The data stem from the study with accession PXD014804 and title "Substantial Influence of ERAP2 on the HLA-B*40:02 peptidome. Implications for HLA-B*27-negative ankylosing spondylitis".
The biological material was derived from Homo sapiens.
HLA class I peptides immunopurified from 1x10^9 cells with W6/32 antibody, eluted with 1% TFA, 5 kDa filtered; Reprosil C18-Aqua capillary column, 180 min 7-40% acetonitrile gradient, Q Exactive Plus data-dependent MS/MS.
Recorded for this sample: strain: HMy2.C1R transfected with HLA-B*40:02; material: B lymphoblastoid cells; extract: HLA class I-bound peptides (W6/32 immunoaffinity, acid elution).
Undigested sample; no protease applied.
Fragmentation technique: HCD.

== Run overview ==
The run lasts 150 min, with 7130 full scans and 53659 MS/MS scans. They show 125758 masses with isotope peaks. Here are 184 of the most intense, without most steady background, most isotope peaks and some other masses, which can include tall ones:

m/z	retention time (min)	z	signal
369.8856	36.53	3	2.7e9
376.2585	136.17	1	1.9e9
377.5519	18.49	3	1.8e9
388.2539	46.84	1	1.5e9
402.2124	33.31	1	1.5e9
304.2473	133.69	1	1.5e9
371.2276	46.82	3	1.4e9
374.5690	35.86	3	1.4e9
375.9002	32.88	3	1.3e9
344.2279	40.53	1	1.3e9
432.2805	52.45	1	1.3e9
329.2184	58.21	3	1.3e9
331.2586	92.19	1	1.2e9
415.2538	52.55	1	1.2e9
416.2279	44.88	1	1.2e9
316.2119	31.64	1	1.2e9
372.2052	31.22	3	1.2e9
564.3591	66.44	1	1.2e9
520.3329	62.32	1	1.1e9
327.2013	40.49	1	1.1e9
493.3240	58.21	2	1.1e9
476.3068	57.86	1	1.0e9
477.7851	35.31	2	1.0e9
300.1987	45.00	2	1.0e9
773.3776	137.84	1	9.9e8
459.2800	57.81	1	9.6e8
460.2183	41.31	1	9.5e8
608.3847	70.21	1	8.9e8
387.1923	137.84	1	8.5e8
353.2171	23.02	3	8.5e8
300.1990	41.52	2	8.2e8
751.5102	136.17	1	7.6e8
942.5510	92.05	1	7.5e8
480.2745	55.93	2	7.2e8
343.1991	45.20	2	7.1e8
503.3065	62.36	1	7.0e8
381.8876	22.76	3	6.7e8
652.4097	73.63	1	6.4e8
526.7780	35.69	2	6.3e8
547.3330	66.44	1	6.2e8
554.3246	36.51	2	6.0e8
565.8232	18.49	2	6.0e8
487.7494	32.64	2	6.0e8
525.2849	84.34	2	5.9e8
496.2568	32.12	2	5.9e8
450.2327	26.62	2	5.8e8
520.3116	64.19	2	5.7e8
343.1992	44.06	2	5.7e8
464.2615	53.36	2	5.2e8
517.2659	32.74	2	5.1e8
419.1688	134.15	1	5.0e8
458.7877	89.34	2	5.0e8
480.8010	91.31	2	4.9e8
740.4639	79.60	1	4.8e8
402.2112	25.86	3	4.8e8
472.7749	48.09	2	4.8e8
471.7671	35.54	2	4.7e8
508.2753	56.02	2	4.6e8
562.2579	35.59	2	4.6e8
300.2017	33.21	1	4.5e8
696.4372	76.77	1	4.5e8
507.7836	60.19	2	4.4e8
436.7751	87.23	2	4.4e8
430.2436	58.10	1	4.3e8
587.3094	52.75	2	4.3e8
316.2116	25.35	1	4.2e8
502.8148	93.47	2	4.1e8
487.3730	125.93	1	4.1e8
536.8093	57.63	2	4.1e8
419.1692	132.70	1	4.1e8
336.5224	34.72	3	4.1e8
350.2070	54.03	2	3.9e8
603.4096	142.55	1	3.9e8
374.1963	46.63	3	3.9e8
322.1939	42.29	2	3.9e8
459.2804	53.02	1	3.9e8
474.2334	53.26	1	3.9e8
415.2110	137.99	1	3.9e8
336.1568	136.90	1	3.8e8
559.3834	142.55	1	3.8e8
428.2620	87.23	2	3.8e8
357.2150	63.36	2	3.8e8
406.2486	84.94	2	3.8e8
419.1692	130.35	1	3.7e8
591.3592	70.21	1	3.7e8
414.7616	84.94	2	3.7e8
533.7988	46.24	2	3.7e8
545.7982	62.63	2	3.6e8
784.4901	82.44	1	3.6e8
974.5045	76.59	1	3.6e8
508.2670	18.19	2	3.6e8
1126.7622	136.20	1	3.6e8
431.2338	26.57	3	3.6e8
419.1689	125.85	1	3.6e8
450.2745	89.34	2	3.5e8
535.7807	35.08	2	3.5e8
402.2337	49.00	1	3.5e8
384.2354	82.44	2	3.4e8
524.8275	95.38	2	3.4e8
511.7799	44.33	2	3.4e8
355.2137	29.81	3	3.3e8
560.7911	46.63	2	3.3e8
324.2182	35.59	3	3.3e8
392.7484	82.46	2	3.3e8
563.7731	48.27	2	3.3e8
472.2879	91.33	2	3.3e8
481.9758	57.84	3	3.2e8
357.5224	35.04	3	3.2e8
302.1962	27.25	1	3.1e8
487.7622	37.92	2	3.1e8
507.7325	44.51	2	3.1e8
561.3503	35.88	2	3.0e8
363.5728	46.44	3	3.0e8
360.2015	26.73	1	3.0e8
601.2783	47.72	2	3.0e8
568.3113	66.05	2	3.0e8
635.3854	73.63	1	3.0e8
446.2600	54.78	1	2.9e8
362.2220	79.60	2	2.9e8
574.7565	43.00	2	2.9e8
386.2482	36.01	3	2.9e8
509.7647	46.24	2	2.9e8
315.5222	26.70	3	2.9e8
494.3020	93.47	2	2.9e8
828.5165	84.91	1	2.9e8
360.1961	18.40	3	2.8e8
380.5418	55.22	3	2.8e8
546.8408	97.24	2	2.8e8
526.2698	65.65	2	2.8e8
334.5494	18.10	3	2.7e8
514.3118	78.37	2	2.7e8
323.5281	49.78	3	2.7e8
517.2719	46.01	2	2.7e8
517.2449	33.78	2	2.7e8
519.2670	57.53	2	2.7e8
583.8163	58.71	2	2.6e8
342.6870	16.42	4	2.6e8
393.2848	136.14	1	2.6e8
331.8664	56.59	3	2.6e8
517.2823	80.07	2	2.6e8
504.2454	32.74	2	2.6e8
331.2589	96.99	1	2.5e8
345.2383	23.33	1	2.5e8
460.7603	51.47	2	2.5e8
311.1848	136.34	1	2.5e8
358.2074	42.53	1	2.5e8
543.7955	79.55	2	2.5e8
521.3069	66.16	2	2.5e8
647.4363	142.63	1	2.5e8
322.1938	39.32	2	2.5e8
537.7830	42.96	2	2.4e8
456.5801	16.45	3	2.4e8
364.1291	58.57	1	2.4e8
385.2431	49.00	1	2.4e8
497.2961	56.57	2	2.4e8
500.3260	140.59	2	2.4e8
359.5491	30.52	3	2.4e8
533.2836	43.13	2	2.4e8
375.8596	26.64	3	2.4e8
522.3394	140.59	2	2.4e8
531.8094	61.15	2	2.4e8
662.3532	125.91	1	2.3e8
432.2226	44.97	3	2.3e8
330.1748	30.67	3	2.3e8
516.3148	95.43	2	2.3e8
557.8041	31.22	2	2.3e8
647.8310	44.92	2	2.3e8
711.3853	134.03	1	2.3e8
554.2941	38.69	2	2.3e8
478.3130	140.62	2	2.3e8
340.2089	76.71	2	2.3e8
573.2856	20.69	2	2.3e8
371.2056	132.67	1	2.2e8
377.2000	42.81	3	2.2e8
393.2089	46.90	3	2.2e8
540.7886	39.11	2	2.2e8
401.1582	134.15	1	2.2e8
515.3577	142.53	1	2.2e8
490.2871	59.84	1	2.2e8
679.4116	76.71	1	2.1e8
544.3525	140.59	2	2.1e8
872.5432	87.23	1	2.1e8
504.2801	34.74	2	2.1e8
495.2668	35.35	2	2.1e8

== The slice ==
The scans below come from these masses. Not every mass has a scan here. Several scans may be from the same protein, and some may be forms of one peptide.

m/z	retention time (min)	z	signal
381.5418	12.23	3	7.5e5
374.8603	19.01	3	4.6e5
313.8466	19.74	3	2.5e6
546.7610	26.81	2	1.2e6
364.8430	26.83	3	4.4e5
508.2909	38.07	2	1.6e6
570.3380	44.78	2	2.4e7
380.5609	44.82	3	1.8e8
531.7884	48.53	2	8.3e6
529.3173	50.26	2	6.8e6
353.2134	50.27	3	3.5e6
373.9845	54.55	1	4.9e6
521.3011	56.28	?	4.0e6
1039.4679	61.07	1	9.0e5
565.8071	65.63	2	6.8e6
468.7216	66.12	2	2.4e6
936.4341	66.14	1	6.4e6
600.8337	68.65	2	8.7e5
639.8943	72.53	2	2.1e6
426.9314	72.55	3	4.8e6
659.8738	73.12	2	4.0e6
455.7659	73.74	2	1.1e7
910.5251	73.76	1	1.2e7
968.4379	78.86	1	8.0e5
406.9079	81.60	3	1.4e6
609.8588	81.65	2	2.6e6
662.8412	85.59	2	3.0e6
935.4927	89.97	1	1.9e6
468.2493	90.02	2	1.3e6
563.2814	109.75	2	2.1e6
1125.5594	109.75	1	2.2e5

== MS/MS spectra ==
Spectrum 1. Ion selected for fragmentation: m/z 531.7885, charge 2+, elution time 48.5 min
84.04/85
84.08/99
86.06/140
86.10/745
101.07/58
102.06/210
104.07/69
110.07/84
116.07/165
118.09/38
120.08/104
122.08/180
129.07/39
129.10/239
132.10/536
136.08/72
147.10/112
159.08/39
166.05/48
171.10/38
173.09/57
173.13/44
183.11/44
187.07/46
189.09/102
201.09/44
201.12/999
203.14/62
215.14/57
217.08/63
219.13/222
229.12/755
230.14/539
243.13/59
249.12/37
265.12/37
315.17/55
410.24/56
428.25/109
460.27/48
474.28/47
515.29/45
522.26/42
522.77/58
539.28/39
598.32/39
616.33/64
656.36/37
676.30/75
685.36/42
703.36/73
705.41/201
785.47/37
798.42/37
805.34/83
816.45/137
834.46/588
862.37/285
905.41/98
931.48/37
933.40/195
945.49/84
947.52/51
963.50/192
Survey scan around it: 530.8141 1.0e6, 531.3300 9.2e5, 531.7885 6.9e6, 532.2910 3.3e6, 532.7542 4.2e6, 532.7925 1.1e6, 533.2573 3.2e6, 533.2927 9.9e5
Ion assignments:
132.10,y1 +L
219.13,y2 +S
705.41,y7
834.46,y8 +E
963.50,y9 +E
229.12,b2 +VE
656.36,b6
816.45,y8-H2O
945.49,y9-H2O
201.12,a2
159.08,EG-CO internal
187.07,EG internal
189.09,ST internal
315.17,EGK internal
428.25,EGKI internal
84.04,immonium E-H2O
84.08,immonium K-NH3
86.10,immonium L/I
102.06,immonium E
Peptide: VEEGKISTSL
P(correct): 99%
Further peaks fit a co-eluting peptide: REFNEEGAL (2+), giving y2 203.14, b5 676.30, b6 805.34, b7 862.37, b8 933.40

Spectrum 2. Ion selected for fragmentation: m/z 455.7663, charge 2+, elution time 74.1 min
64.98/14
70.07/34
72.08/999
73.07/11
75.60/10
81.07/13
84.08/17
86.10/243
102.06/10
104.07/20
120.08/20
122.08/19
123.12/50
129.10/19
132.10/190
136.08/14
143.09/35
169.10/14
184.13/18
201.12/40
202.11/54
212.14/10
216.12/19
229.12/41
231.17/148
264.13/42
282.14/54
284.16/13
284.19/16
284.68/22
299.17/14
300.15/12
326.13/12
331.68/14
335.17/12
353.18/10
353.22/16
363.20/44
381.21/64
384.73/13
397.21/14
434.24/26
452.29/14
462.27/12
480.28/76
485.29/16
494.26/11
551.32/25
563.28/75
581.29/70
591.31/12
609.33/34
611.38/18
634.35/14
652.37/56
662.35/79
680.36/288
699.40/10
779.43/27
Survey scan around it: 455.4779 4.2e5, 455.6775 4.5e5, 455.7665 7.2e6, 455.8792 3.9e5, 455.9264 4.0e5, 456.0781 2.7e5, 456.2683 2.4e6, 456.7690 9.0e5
Ion assignments:
132.10,y1 +L
231.17,y2 +V
611.38,y6
229.12,b2 +VE
300.15,b3 +A
397.21,b4 +P
494.26,b5 +P
581.29,b6 +S
680.36,b7 +V
779.43,b8 +V
282.14,b3-H2O
563.28,b6-H2O
662.35,b7-H2O
201.12,a2
652.37,a7
169.10,AP internal
284.16,PSV internal
353.18,APPS internal
381.21,PPSV internal
480.28,PPSVV internal
70.07,immonium P
72.08,immonium V
86.10,immonium L/I
102.06,immonium E
Peptide: VEAPPSVVL
P(correct): 99%

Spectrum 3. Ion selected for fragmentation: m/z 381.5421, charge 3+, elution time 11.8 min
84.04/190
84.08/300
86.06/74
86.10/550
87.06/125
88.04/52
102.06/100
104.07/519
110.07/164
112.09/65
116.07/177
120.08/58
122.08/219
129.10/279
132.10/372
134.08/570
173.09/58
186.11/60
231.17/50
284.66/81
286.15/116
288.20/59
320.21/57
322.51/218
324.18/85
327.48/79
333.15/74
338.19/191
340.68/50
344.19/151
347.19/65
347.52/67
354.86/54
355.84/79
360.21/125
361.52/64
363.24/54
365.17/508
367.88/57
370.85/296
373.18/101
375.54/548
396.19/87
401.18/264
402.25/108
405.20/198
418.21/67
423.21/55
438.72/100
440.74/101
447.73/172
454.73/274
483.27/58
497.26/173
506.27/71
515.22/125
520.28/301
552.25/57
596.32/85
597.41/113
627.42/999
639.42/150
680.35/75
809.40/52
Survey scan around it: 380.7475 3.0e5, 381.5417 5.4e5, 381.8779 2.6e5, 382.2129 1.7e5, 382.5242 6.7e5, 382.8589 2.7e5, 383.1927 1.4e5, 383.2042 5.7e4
Ion assignments: nothing assigned
Peptide: no peptide assigned

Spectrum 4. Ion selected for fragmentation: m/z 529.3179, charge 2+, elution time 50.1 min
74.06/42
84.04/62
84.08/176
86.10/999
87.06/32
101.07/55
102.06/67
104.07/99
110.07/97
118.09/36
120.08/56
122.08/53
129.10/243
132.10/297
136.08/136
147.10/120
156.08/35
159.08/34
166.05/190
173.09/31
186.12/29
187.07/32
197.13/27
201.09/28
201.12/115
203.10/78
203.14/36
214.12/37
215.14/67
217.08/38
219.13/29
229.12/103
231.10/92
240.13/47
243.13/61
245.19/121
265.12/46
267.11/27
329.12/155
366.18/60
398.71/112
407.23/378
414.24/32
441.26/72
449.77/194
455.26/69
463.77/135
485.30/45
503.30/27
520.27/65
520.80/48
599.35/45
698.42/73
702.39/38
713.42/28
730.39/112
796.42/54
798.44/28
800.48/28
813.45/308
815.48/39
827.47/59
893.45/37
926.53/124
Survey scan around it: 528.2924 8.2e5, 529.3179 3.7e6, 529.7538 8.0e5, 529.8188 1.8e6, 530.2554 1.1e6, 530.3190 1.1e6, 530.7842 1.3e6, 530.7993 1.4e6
Ion assignments:
132.10,y1 +I
245.19,y2 +I
599.35,b5
698.42,b6 +V
813.45,b7 +D
407.23,b7^2+
926.53,b8 +I
463.77,b8^2+
240.13,b2-H2O
796.42,b7-NH3
398.71,b7-NH3^2+
455.26,b8-NH3^2+
520.80,prec-NH3^2+
186.12,VN-CO internal
201.12,DI-CO internal
214.12,VN internal
229.12,DI internal
84.04,immonium E-H2O
84.08,immonium K-NH3
86.10,immonium L/I
87.06,immonium N
102.06,immonium E
Peptide: KEKVNVDII
P(correct): 99%

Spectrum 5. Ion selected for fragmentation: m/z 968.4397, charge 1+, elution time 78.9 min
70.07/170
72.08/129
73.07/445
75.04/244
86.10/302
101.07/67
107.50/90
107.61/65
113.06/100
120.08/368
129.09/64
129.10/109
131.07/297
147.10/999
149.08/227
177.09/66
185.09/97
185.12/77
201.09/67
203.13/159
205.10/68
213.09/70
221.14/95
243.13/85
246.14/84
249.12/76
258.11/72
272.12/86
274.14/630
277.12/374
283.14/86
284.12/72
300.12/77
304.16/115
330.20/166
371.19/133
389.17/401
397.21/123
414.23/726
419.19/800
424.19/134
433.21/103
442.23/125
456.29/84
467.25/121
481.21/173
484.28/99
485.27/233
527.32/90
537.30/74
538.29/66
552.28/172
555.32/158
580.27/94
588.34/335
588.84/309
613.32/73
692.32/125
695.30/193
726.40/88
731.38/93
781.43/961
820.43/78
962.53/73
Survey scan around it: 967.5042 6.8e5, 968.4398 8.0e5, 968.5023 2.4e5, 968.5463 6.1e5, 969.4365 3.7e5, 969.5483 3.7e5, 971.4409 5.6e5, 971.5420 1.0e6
Ion assignments:
177.09,y2 +SA
274.14,y3 +P
389.17,y4 +D
692.32,y7 +FGV
277.12,b2 +FE
424.19,b3 +F
481.21,b4 +G
580.27,b5 +V
695.30,b6 +D
249.12,a2
552.28,a5
272.12,GVD internal
300.12,DPS internal
304.16,FGV internal
419.19,FGVD internal
433.21,EFGV internal
70.07,immonium P
72.08,immonium V
120.08,immonium F
Peptide: FEFGVDPSA
P(correct): 99%

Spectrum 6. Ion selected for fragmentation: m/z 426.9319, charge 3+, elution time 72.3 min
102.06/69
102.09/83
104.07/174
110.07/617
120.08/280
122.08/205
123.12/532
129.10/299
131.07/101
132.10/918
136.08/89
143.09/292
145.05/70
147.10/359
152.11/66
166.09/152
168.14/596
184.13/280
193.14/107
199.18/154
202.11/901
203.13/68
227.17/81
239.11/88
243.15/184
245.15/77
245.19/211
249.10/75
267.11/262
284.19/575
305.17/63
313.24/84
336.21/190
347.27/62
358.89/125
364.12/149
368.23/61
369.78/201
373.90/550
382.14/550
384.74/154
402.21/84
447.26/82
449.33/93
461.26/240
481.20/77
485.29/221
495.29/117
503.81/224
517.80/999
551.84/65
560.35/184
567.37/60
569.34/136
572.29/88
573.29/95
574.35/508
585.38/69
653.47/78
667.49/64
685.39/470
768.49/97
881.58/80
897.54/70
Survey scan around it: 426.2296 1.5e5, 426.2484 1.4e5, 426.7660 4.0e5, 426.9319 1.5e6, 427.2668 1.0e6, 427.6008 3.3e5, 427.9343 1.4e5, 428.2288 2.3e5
Ion assignments:
132.10,y1 +L
245.19,y2 +L
449.33,y8^2+
267.11,b2 +HE
382.14,b3 +D
481.20,b4 +V
461.26,b8^2+
517.80,b9^2+ +L
574.35,b10^2+ +L
227.17,y2-H2O
249.10,b2-H2O
364.12,b3-H2O
239.11,a2
102.06,immonium E
110.07,immonium H
Peptide: HEDVKKALLLL
P(correct): 99%

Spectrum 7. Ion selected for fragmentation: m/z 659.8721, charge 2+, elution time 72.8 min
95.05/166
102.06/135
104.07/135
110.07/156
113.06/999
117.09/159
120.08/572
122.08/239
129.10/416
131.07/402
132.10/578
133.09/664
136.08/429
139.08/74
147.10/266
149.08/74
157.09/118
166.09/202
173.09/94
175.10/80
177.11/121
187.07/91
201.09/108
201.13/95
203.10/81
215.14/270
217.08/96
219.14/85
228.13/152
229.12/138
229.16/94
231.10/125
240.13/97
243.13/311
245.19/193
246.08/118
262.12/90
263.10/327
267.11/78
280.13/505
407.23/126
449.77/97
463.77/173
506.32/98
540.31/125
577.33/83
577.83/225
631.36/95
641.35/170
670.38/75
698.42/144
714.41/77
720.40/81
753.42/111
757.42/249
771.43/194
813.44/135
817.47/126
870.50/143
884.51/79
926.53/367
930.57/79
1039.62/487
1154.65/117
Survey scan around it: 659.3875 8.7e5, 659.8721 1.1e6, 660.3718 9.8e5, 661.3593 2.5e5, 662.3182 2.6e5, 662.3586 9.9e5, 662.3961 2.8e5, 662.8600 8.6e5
Compared with scan 4, this peptide measures about 261.11 Da heavier. Recurring here: that scan's b6, b7^2+, b8 and b8^2+.
Ion assignments:
166.09,y1 +F
280.13,y2 +N
720.40,y6
698.42,b6
407.23,b7^2+ +D
926.53,b8 +I
463.77,b8^2+
1039.62,b9 +I
577.33,b10^2+ +N
262.12,y2-H2O
263.10,y2-NH3
240.13,b2-H2O
102.06,immonium E
120.08,immonium F
Peptide: KEKVNVDIINF
P(correct): 99%

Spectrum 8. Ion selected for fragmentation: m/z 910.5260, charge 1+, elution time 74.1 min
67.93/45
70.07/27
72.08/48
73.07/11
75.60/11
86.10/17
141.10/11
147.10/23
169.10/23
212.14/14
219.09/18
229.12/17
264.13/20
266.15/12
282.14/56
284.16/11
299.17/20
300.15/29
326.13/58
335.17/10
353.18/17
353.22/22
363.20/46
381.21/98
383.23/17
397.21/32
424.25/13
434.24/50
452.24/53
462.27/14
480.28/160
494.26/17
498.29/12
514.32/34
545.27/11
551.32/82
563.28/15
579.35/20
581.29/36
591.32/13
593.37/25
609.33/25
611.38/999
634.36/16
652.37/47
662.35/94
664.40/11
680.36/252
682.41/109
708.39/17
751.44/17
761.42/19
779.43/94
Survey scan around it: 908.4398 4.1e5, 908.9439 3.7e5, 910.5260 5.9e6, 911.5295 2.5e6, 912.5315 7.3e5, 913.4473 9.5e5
Same neutral mass as scan 2, at another charge and at about the same time. Recurring here: scan 2's b2, b3, b4, b5, b6, b7, b8 and y6.
Ion assignments:
514.32,y5
611.38,y6 +P
682.41,y7 +A
229.12,b2 +VE
300.15,b3 +A
397.21,b4 +P
494.26,b5 +P
581.29,b6 +S
680.36,b7 +V
779.43,b8 +V
593.37,y6-H2O
664.40,y7-H2O
563.28,b6-H2O
662.35,b7-H2O
761.42,b8-H2O
652.37,a7
751.44,a8
141.10,AP-CO internal
169.10,AP internal
264.13,PPS-H2O internal
266.15,APP internal
282.14,PPS internal
284.16,PSV internal
353.18,APPS internal
381.21,PPSV internal
383.23,PSVV internal
480.28,PPSVV internal
70.07,immonium P
72.08,immonium V
86.10,immonium L/I
Peptide: VEAPPSVVL
P(correct): 99%

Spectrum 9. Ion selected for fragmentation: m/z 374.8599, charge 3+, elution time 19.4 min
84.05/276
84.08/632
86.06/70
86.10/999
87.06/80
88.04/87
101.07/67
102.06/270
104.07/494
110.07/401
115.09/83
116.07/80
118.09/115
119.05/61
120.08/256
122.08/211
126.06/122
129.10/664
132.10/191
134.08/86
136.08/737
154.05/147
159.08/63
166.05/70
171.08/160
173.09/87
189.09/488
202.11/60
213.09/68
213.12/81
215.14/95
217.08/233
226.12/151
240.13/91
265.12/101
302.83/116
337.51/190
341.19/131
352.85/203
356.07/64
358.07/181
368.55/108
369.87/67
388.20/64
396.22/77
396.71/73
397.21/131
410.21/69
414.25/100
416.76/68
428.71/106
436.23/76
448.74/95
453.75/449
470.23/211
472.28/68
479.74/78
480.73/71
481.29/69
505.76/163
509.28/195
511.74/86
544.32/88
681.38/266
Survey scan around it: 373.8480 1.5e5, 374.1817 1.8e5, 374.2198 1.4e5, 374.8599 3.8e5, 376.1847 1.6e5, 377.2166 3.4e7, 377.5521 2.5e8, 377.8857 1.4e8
Ion assignments:
132.10,y1 +L
544.32,y4 +QQR
681.38,y5 +H
341.19,y5^2+
453.75,y7^2+ +PQ
302.83,y7^3+
217.08,b2 +SE
396.71,y6-NH3^2+
189.09,a2
84.05,immonium E-H2O
86.10,immonium L/I
101.07,immonium Q
102.06,immonium E
110.07,immonium H
Peptide: SEPQHQQRL
P(correct): 95%

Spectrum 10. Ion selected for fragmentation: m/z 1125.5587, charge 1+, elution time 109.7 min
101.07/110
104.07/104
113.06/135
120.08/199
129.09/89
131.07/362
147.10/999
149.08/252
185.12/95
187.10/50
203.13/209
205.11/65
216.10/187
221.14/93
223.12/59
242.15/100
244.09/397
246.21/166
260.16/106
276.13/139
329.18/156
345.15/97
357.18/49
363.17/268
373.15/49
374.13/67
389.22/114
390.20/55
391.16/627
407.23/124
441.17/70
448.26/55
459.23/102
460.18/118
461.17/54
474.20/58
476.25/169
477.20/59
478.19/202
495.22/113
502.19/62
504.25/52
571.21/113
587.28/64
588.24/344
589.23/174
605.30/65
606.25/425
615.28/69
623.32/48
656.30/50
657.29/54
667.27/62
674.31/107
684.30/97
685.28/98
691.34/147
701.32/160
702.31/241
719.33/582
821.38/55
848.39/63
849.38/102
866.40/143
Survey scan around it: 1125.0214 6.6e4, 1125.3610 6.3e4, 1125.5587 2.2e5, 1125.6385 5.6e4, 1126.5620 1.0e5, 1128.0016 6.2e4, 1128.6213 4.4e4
Ion assignments:
260.16,y2 +QL
407.23,y3 +F
244.09,b2 +NE
391.16,b3 +F
478.19,b4 +S
606.25,b5 +Q
719.33,b6 +I
866.40,b7 +F
242.15,y2-H2O
389.22,y3-H2O
460.18,b4-H2O
461.17,b4-NH3
588.24,b5-H2O
589.23,b5-NH3
701.32,b6-H2O
702.31,b6-NH3
848.39,b7-H2O
849.38,b7-NH3
216.10,a2
363.17,a3
691.34,a6
276.13,FQ internal
329.18,SQI internal
476.25,FSQI internal
101.07,immonium Q
120.08,immonium F
Peptide: NEFSQIFQL
P(correct): 99%

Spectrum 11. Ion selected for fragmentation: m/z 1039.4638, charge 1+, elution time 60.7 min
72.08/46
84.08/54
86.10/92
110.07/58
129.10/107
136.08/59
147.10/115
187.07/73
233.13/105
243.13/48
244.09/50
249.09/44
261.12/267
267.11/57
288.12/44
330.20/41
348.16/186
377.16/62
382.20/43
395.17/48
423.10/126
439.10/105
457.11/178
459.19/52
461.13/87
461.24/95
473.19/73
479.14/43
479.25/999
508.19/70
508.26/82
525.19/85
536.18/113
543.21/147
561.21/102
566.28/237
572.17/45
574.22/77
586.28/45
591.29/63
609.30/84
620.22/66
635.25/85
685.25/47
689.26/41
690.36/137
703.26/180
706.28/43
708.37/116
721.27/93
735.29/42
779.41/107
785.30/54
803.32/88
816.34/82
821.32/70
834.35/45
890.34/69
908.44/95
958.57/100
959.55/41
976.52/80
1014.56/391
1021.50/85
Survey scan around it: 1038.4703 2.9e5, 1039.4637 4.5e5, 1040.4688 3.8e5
Ion assignments:
382.20,y3 +YSL
479.25,y4 +P
566.28,y5 +S
187.07,b2 +GE
244.09,b3 +G
561.21,b6 +ETS
821.32,b8 +PY
461.24,y4-H2O
543.21,b6-H2O
803.32,b8-H2O
288.12,GET internal
348.16,SPY internal
86.10,immonium L/I
136.08,immonium Y
Peptide: GEGETSPYSL
P(correct): 99%

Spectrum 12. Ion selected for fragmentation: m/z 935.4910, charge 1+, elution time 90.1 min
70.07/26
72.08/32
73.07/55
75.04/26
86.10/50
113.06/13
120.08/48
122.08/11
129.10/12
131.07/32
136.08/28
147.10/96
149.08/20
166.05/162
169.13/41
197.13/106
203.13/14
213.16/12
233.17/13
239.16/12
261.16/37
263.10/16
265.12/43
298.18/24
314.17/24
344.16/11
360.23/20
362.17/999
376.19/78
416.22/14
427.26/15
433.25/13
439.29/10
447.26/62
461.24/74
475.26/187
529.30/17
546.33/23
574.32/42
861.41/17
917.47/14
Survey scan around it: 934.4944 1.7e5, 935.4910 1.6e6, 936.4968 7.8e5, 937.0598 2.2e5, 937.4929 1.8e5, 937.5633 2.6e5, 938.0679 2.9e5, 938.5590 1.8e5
Ion assignments:
166.05,y1 +M[+15.9949]
265.12,y2 +V
461.24,y4 +VP
362.17,b3 +VDF
475.26,b4 +L
574.32,b5 +V
298.18,y3-CH4SO
344.16,y3-H2O
447.26,a4
546.33,a5
917.47,prec-H2O
169.13,VP-CO internal
197.13,VP internal
213.16,LV internal
233.17,FL-CO internal
261.16,FL internal
263.10,DF internal
360.23,FLV internal
376.19,DFL internal
70.07,immonium P
72.08,immonium V
86.10,immonium L/I
120.08,immonium F
Peptide: VDFLVPVM[+15.9949]
P(correct): 99%

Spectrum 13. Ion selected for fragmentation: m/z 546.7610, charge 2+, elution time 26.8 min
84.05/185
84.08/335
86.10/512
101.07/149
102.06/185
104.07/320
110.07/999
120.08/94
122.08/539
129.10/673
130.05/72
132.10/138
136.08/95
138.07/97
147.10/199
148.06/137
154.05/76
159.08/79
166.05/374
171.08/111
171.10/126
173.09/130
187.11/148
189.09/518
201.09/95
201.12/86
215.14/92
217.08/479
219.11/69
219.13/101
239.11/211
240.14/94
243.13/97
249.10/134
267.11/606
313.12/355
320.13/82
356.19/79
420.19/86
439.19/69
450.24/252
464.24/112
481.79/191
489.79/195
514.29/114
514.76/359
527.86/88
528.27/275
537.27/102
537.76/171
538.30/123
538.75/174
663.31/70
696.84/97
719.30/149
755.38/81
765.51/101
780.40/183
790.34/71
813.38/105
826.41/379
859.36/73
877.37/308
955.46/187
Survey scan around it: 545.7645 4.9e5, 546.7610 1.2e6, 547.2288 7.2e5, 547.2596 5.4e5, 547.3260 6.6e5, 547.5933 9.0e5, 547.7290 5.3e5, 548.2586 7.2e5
Ion assignments:
166.05,y1 +M[+15.9949]
313.12,y2 +F
755.38,y7
826.41,y8 +A
955.46,y9 +E
267.11,b2 +HE
780.40,b8
464.24,b9^2+ +F
249.10,b2-H2O
320.13,b3-H2O
239.11,a2
514.76,prec-CH4SO^2+
537.76,prec-H2O^2+
84.05,immonium E-H2O
84.08,immonium K-NH3
102.06,immonium E
110.07,immonium H
120.08,immonium F
Peptide: HEASGKAVFM[+15.9949]
P(correct): 99%

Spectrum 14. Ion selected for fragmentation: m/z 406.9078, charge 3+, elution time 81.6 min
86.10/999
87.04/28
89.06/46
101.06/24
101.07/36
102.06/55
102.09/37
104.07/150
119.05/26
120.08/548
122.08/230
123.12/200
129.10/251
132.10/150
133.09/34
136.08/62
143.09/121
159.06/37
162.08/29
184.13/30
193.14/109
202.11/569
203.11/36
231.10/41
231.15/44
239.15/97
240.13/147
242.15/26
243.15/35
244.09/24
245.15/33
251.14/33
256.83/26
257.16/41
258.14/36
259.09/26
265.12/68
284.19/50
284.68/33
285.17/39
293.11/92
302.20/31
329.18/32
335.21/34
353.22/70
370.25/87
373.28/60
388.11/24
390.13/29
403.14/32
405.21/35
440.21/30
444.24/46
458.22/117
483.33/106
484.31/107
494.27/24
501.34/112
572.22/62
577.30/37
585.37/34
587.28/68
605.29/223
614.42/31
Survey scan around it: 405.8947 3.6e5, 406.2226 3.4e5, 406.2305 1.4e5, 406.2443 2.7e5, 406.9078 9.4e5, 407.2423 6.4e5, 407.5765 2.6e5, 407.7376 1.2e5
Ion assignments:
132.10,y1 +L
373.28,y3 +KL
501.34,y4 +Q
614.42,y5 +L
258.14,b2 +KE
329.18,b3 +A
458.22,b4 +E
605.29,b5 +F
483.33,y4-H2O
484.31,y4-NH3
240.13,b2-H2O
440.21,b4-H2O
587.28,b5-H2O
577.30,a5
242.15,LQ internal
257.16,QK internal
370.25,LQK internal
86.10,immonium L/I
101.07,immonium Q
102.06,immonium E
120.08,immonium F
Peptide: KEAEFLQKLL
P(correct): 99%

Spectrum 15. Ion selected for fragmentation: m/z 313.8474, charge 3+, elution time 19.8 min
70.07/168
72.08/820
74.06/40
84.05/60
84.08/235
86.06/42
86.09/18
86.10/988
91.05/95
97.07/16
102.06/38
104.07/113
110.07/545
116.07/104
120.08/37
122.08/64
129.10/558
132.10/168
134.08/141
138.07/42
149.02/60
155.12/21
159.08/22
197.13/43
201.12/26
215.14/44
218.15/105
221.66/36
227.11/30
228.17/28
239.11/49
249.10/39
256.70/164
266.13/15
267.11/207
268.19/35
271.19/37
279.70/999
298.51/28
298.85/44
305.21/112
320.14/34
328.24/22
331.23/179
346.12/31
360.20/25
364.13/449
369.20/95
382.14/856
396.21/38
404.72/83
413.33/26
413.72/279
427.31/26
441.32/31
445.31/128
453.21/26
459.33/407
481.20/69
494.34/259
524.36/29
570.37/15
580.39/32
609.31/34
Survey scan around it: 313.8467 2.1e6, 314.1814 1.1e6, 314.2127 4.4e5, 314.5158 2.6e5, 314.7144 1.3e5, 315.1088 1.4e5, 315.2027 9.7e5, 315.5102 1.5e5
Relative to scan 6, the neutral mass is about 339.25 Da lighter. Shared peaks include scan 6's b2, b3, b4 and y1. Moved by the same mass, divided by the ion's charge: that scan's b10^2+ to 404.72 (b7^2+ here), y8^2+ to 279.70 (y5^2+ here).
Ion assignments:
132.10,y1 +L
331.23,y3 +KA
459.33,y4 +K
279.70,y5^2+ +V
267.11,b2 +HE
382.14,b3 +D
481.20,b4 +V
609.31,b5 +K
369.20,b6^2+ +K
404.72,b7^2+ +A
221.66,y4-NH3^2+
271.19,y5-NH3^2+
249.10,b2-H2O
364.13,b3-H2O
360.20,b6-H2O^2+
239.11,a2
453.21,a4
228.17,VK internal
328.24,KKA internal
427.31,VKKA internal
72.08,immonium V
84.05,immonium E-H2O
84.08,immonium K-NH3
86.10,immonium L/I
102.06,immonium E
110.07,immonium H
Peptide: HEDVKKAL
P(correct): 99%

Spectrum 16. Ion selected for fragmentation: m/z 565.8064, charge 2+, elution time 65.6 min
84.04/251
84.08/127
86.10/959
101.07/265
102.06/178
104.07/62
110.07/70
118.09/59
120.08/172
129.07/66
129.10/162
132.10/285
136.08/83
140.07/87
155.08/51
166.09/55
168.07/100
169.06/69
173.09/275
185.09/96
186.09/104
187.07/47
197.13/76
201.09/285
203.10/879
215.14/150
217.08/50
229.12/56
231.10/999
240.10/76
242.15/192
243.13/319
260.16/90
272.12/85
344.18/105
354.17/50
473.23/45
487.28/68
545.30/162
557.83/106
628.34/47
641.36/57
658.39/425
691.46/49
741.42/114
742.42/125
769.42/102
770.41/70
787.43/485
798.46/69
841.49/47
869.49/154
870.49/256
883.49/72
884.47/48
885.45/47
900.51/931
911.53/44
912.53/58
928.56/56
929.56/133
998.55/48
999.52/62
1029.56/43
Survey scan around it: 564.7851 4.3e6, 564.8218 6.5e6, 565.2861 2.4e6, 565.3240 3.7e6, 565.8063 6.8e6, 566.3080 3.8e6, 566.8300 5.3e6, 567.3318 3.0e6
Ion assignments:
132.10,y1 +L
260.16,y2 +Q
545.30,y4 +RE
658.39,y5 +L
787.43,y6 +E
900.51,y7 +L
1029.56,y8 +E
231.10,b2 +TE
344.18,b3 +L
473.23,b4 +E
242.15,y2-H2O
243.13,y2-NH3
641.36,y5-NH3
769.42,y6-H2O
770.41,y6-NH3
883.49,y7-NH3
203.10,a2
84.04,immonium E-H2O
86.10,immonium L/I
101.07,immonium Q
102.06,immonium E
Peptide: TELELREQL
P(correct): 99%

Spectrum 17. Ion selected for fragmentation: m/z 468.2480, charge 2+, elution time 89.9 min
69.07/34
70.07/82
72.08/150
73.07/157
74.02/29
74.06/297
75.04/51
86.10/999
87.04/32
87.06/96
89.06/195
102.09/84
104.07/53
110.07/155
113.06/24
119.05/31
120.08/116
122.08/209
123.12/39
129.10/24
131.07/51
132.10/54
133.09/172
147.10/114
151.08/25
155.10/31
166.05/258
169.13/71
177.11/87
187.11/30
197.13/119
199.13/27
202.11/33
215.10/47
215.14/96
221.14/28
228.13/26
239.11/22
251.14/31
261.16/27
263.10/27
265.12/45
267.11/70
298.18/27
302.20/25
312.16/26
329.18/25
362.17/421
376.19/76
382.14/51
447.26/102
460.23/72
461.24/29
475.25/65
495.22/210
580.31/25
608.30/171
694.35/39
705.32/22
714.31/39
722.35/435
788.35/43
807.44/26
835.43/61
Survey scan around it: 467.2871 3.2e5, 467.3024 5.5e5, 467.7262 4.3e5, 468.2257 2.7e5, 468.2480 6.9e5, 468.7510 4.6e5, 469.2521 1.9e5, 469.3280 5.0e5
The same neutral mass as scan 12, in a different charge state and at about the same time. The peaks in common include scan 12's b3, b4, y1, y2 and y4.
Ion assignments:
166.05,y1 +M[+15.9949]
265.12,y2 +V
461.24,y4 +VP
215.10,b2 +VD
362.17,b3 +F
475.25,b4 +L
298.18,y3-CH4SO
187.11,a2
447.26,a4
376.19,DFL internal
70.07,immonium P
72.08,immonium V
86.10,immonium L/I
120.08,immonium F
Peptide: VDFLVPVM[+15.9949]
P(correct): 98%

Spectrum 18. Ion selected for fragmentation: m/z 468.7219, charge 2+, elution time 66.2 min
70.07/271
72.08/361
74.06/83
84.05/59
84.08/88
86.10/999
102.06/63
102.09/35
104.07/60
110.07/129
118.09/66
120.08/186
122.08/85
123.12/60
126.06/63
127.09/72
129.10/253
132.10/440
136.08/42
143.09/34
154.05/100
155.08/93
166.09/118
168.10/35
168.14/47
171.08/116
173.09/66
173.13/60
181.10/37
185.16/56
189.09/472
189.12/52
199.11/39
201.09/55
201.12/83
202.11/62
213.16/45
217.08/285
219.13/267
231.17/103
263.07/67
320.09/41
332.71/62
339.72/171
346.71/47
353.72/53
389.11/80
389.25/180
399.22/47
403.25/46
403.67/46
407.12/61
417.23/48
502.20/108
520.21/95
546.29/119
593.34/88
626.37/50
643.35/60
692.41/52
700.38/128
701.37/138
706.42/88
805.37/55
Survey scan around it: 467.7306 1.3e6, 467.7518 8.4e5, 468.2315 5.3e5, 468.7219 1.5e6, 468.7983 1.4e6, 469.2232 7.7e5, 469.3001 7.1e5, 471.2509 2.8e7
Ion assignments:
132.10,y1 +L
219.13,y2 +S
417.23,y4 +PT
263.07,b2 +M[+15.9949]D
320.09,b3 +G
407.12,b4 +S
520.21,b5 +L
201.12,y2-H2O
399.22,y4-H2O
389.11,b4-H2O
502.20,b5-H2O
70.07,immonium P
74.06,immonium T
86.10,immonium L/I
Peptide: M[+15.9949]DGSLPTSL
P(correct): 99%

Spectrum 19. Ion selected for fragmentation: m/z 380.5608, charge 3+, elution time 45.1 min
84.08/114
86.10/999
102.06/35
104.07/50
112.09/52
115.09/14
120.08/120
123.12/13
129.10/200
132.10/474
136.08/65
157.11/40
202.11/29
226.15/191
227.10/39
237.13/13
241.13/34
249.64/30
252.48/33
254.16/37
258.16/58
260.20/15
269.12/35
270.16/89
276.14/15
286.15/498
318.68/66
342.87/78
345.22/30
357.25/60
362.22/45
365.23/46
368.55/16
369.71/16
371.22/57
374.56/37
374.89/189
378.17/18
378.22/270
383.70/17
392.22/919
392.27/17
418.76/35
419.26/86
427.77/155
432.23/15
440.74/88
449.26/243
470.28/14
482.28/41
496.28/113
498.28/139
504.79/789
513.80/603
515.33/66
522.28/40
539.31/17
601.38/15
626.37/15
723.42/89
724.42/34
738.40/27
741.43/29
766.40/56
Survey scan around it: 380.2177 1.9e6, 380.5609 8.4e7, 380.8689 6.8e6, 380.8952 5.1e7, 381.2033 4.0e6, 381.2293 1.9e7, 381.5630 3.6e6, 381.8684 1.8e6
Ion assignments:
132.10,y1 +L
260.20,y2 +K
357.25,y3 +P
601.38,y5 +PF
427.77,y7^2+ +PR
286.15,b2 +RE
539.31,b4 +PR
270.16,b4^2+
318.68,b5^2+ +P
392.22,b6^2+ +F
440.74,b7^2+ +P
504.79,b8^2+ +K
419.26,y7-NH3^2+
269.12,b2-NH3
522.28,b4-NH3
766.40,b6-NH3
383.70,b6-NH3^2+
432.23,b7-NH3^2+
496.28,b8-NH3^2+
258.16,a2
374.56,prec-H2O^3+
374.89,prec-NH3^3+
226.15,PK internal
227.10,EP internal
254.16,PR internal
498.28,PRPF internal
84.08,immonium K-NH3
86.10,immonium L/I
102.06,immonium E
112.09,immonium R-NH3
120.08,immonium F
Peptide: REPRPFPKL
P(correct): 99%

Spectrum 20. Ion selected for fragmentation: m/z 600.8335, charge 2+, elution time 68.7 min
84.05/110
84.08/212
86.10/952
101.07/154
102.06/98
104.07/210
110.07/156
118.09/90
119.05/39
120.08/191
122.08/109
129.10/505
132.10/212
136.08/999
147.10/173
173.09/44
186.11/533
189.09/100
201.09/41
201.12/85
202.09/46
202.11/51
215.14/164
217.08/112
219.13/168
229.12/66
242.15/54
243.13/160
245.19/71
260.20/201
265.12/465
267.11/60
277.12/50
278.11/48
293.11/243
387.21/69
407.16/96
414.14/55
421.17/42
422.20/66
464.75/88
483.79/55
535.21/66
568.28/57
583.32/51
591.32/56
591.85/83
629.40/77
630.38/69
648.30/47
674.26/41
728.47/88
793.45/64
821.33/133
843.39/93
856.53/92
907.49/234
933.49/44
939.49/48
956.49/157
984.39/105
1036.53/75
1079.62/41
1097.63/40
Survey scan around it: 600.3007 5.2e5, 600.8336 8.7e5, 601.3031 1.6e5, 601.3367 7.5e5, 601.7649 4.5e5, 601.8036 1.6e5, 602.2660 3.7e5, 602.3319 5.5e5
Ion assignments:
132.10,y1 +L
245.19,y2 +I
629.40,y5 +DRI
728.47,y6 +V
856.53,y7 +Q
217.08,b2 +SE
843.39,b7
422.20,b7^2+
956.49,b8 +I
483.79,y8-H2O^2+
189.09,a2
84.05,immonium E-H2O
86.10,immonium L/I
101.07,immonium Q
102.06,immonium E
Peptide: SEQQVDRIIL
P(correct): 99%
Further peaks fit a co-eluting peptide: M[+15.9949]EHPYFYTV (2+), giving y1 118.09, y2 219.13, b3 414.14, b5 674.26, b6 821.33, b7 984.39

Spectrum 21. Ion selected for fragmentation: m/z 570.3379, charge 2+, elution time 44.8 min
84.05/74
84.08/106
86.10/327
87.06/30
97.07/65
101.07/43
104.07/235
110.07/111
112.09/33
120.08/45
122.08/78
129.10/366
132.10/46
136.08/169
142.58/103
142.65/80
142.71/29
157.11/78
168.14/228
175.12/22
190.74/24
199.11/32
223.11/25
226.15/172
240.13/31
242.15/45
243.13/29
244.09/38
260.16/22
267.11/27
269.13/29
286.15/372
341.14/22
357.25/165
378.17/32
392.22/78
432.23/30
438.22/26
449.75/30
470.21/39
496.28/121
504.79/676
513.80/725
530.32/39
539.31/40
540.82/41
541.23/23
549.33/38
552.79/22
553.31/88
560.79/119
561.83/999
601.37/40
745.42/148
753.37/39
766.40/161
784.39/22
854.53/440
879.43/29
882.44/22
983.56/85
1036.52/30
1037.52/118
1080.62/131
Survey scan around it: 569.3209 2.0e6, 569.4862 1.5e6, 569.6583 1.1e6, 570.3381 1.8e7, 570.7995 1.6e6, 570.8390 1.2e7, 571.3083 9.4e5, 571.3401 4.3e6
Same neutral mass as scan 19, in a different charge state and at about the same time. Shared peaks include that scan's b2, b4, b6^2+, b8^2+, y1, y3 and y5.
Ion assignments:
132.10,y1 +L
357.25,y3 +PK
601.37,y5 +PF
854.53,y7 +PR
983.56,y8 +E
286.15,b2 +RE
539.31,b4 +PR
392.22,b6^2+ +PF
504.79,b8^2+ +PK
269.13,b2-NH3
766.40,b6-NH3
432.23,b7-NH3^2+
496.28,b8-NH3^2+
561.83,prec-NH3^2+
226.15,PK internal
84.05,immonium E-H2O
84.08,immonium K-NH3
86.10,immonium L/I
112.09,immonium R-NH3
120.08,immonium F
Peptide: REPRPFPKL
P(correct): 99%

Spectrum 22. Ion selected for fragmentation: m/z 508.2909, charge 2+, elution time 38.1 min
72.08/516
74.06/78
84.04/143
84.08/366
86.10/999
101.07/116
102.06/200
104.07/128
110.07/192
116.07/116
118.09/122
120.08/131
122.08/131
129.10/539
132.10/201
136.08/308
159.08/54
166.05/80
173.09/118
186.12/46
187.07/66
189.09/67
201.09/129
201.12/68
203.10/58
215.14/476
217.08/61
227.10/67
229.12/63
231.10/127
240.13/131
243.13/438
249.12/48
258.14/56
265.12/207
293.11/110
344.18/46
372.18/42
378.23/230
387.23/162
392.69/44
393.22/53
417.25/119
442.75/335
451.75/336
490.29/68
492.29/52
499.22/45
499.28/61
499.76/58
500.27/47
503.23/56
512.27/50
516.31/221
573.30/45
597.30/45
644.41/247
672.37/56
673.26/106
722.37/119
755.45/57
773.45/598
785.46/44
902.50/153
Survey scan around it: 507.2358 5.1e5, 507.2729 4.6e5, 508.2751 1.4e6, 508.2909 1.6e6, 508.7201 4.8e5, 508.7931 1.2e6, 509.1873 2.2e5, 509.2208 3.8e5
Ion assignments:
132.10,y1 +L
417.25,y3 +RE
516.31,y4 +V
644.41,y5 +K
773.45,y6 +E
387.23,y6^2+
902.50,y7 +E
451.75,y7^2+
243.13,b2 +LE
372.18,b3 +E
500.27,b4 +K
755.45,b6 +VR
378.23,b6^2+
442.75,b7^2+ +E
215.14,a2
344.18,a3
499.28,prec-H2O^2+
240.13,EK-H2O internal
258.14,EK internal
72.08,immonium V
84.04,immonium E-H2O
84.08,immonium K-NH3
86.10,immonium L/I
102.06,immonium E
Peptide: LEEKVREL
P(correct): 99%

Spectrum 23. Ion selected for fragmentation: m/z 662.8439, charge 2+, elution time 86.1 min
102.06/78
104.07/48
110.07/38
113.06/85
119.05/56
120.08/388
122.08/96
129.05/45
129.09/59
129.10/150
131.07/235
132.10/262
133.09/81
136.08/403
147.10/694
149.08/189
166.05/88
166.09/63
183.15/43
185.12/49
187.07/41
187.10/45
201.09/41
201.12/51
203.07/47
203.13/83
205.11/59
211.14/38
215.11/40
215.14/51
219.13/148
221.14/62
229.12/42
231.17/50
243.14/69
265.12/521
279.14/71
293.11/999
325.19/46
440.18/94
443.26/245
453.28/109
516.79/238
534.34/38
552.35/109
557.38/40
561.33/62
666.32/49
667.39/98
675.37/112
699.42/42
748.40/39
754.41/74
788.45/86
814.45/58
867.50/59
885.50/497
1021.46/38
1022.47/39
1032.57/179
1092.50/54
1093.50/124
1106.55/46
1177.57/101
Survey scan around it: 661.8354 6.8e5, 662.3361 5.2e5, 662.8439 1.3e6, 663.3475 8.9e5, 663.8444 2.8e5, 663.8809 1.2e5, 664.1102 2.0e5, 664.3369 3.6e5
Ion assignments:
132.10,y1 +L
219.13,y2 +S
561.33,y5 +KVD
675.37,y6 +N
788.45,y7 +L
885.50,y8 +P
443.26,y8^2+
1032.57,y9 +F
516.79,y9^2+
293.11,b2 +YE
440.18,b3 +F
1106.55,b9
201.12,y2-H2O
867.50,y8-H2O
265.12,a2
183.15,PL-CO internal
203.07,DS internal
211.14,PL internal
325.19,PLN internal
453.28,PLNK internal
552.35,PLNKV internal
102.06,immonium E
120.08,immonium F
136.08,immonium Y
Peptide: YEFPLNKVDSL
P(correct): 99%

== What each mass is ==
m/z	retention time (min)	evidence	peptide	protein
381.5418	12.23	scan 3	not assigned	-
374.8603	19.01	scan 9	SEPQHQQRL	CIZ1
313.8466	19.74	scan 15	HEDVKKAL	MCM7
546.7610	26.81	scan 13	HEASGKAVFM[+15.9949]	ASL
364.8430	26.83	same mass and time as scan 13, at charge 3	HEASGKAVFM[+15.9949]	ASL
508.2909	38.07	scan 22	LEEKVREL	DCTN1
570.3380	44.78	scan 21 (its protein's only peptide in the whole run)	REPRPFPKL	TYMS (rests on one peptide)
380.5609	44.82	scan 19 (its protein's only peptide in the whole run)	REPRPFPKL	TYMS (rests on one peptide)
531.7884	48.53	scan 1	VEEGKISTSL	XPO1
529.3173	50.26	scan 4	KEKVNVDII	PIPSL (or a close relative)
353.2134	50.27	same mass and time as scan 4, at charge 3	KEKVNVDII	PIPSL (or a close relative)
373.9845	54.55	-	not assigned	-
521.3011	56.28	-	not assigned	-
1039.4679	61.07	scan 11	GEGETSPYSL	HUWE1
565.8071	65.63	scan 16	TELELREQL	DCTN1
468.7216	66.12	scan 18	M[+15.9949]DGSLPTSL	HUWE1
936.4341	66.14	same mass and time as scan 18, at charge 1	M[+15.9949]DGSLPTSL	HUWE1
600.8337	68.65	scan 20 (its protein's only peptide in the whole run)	SEQQVDRIIL	CARD19 (rests on one peptide)
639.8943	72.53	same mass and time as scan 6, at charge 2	HEDVKKALLLL	MCM7
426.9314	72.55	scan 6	HEDVKKALLLL	MCM7
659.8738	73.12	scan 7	KEKVNVDIINF	PIPSL (or a close relative)
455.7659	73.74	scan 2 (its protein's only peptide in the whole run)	VEAPPSVVL	STARD13 (rests on one peptide)
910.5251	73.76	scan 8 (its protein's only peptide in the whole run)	VEAPPSVVL	STARD13 (rests on one peptide)
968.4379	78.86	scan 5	FEFGVDPSA	PIPSL (or a close relative)
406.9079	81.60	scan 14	KEAEFLQKLL	PIPSL (or a close relative)
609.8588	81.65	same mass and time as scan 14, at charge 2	KEAEFLQKLL	PIPSL (or a close relative)
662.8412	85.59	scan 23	YEFPLNKVDSL	TRMT6
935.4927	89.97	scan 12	VDFLVPVM[+15.9949]	CIZ1
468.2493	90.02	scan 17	VDFLVPVM[+15.9949]	CIZ1
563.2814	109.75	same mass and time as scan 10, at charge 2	NEFSQIFQL	XPO1
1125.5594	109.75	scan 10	NEFSQIFQL	XPO1

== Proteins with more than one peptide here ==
- Scans 1 and 10: 2 peptides of Exportin-1 (XPO1, O14980). These scans cover residues 200-208 and 953-962 of its 1071 residues.
- Scans 4, 5, 7 and 14: 4 peptides of Putative PIP5K1A and PSMD4-like protein (PIPSL, A2A3N6). These scans cover residues 146-155, 618-628 and 689-697 of its 862 residues. Each could also come from a close relative.
- Scans 6 and 15: 2 peptides of DNA replication licensing factor MCM7 (MCM7, P33993). These scans cover residues 347-357 of its 719 residues.
- Scans 9, 12 and 17: 2 peptides of Cip1-interacting zinc finger protein (CIZ1, Q9ULV3). These scans cover residues 613-621 and 790-797 of its 898 residues.
- Scans 11 and 18: 2 peptides of E3 ubiquitin-protein ligase HUWE1 (HUWE1, Q7Z6Z7). These scans cover residues 532-540 and 3417-3426 of its 4374 residues.
- Scans 16 and 22: 2 peptides of Dynactin subunit 1 (DCTN1, Q14203). These scans cover residues 450-457 and 481-489 of its 1278 residues.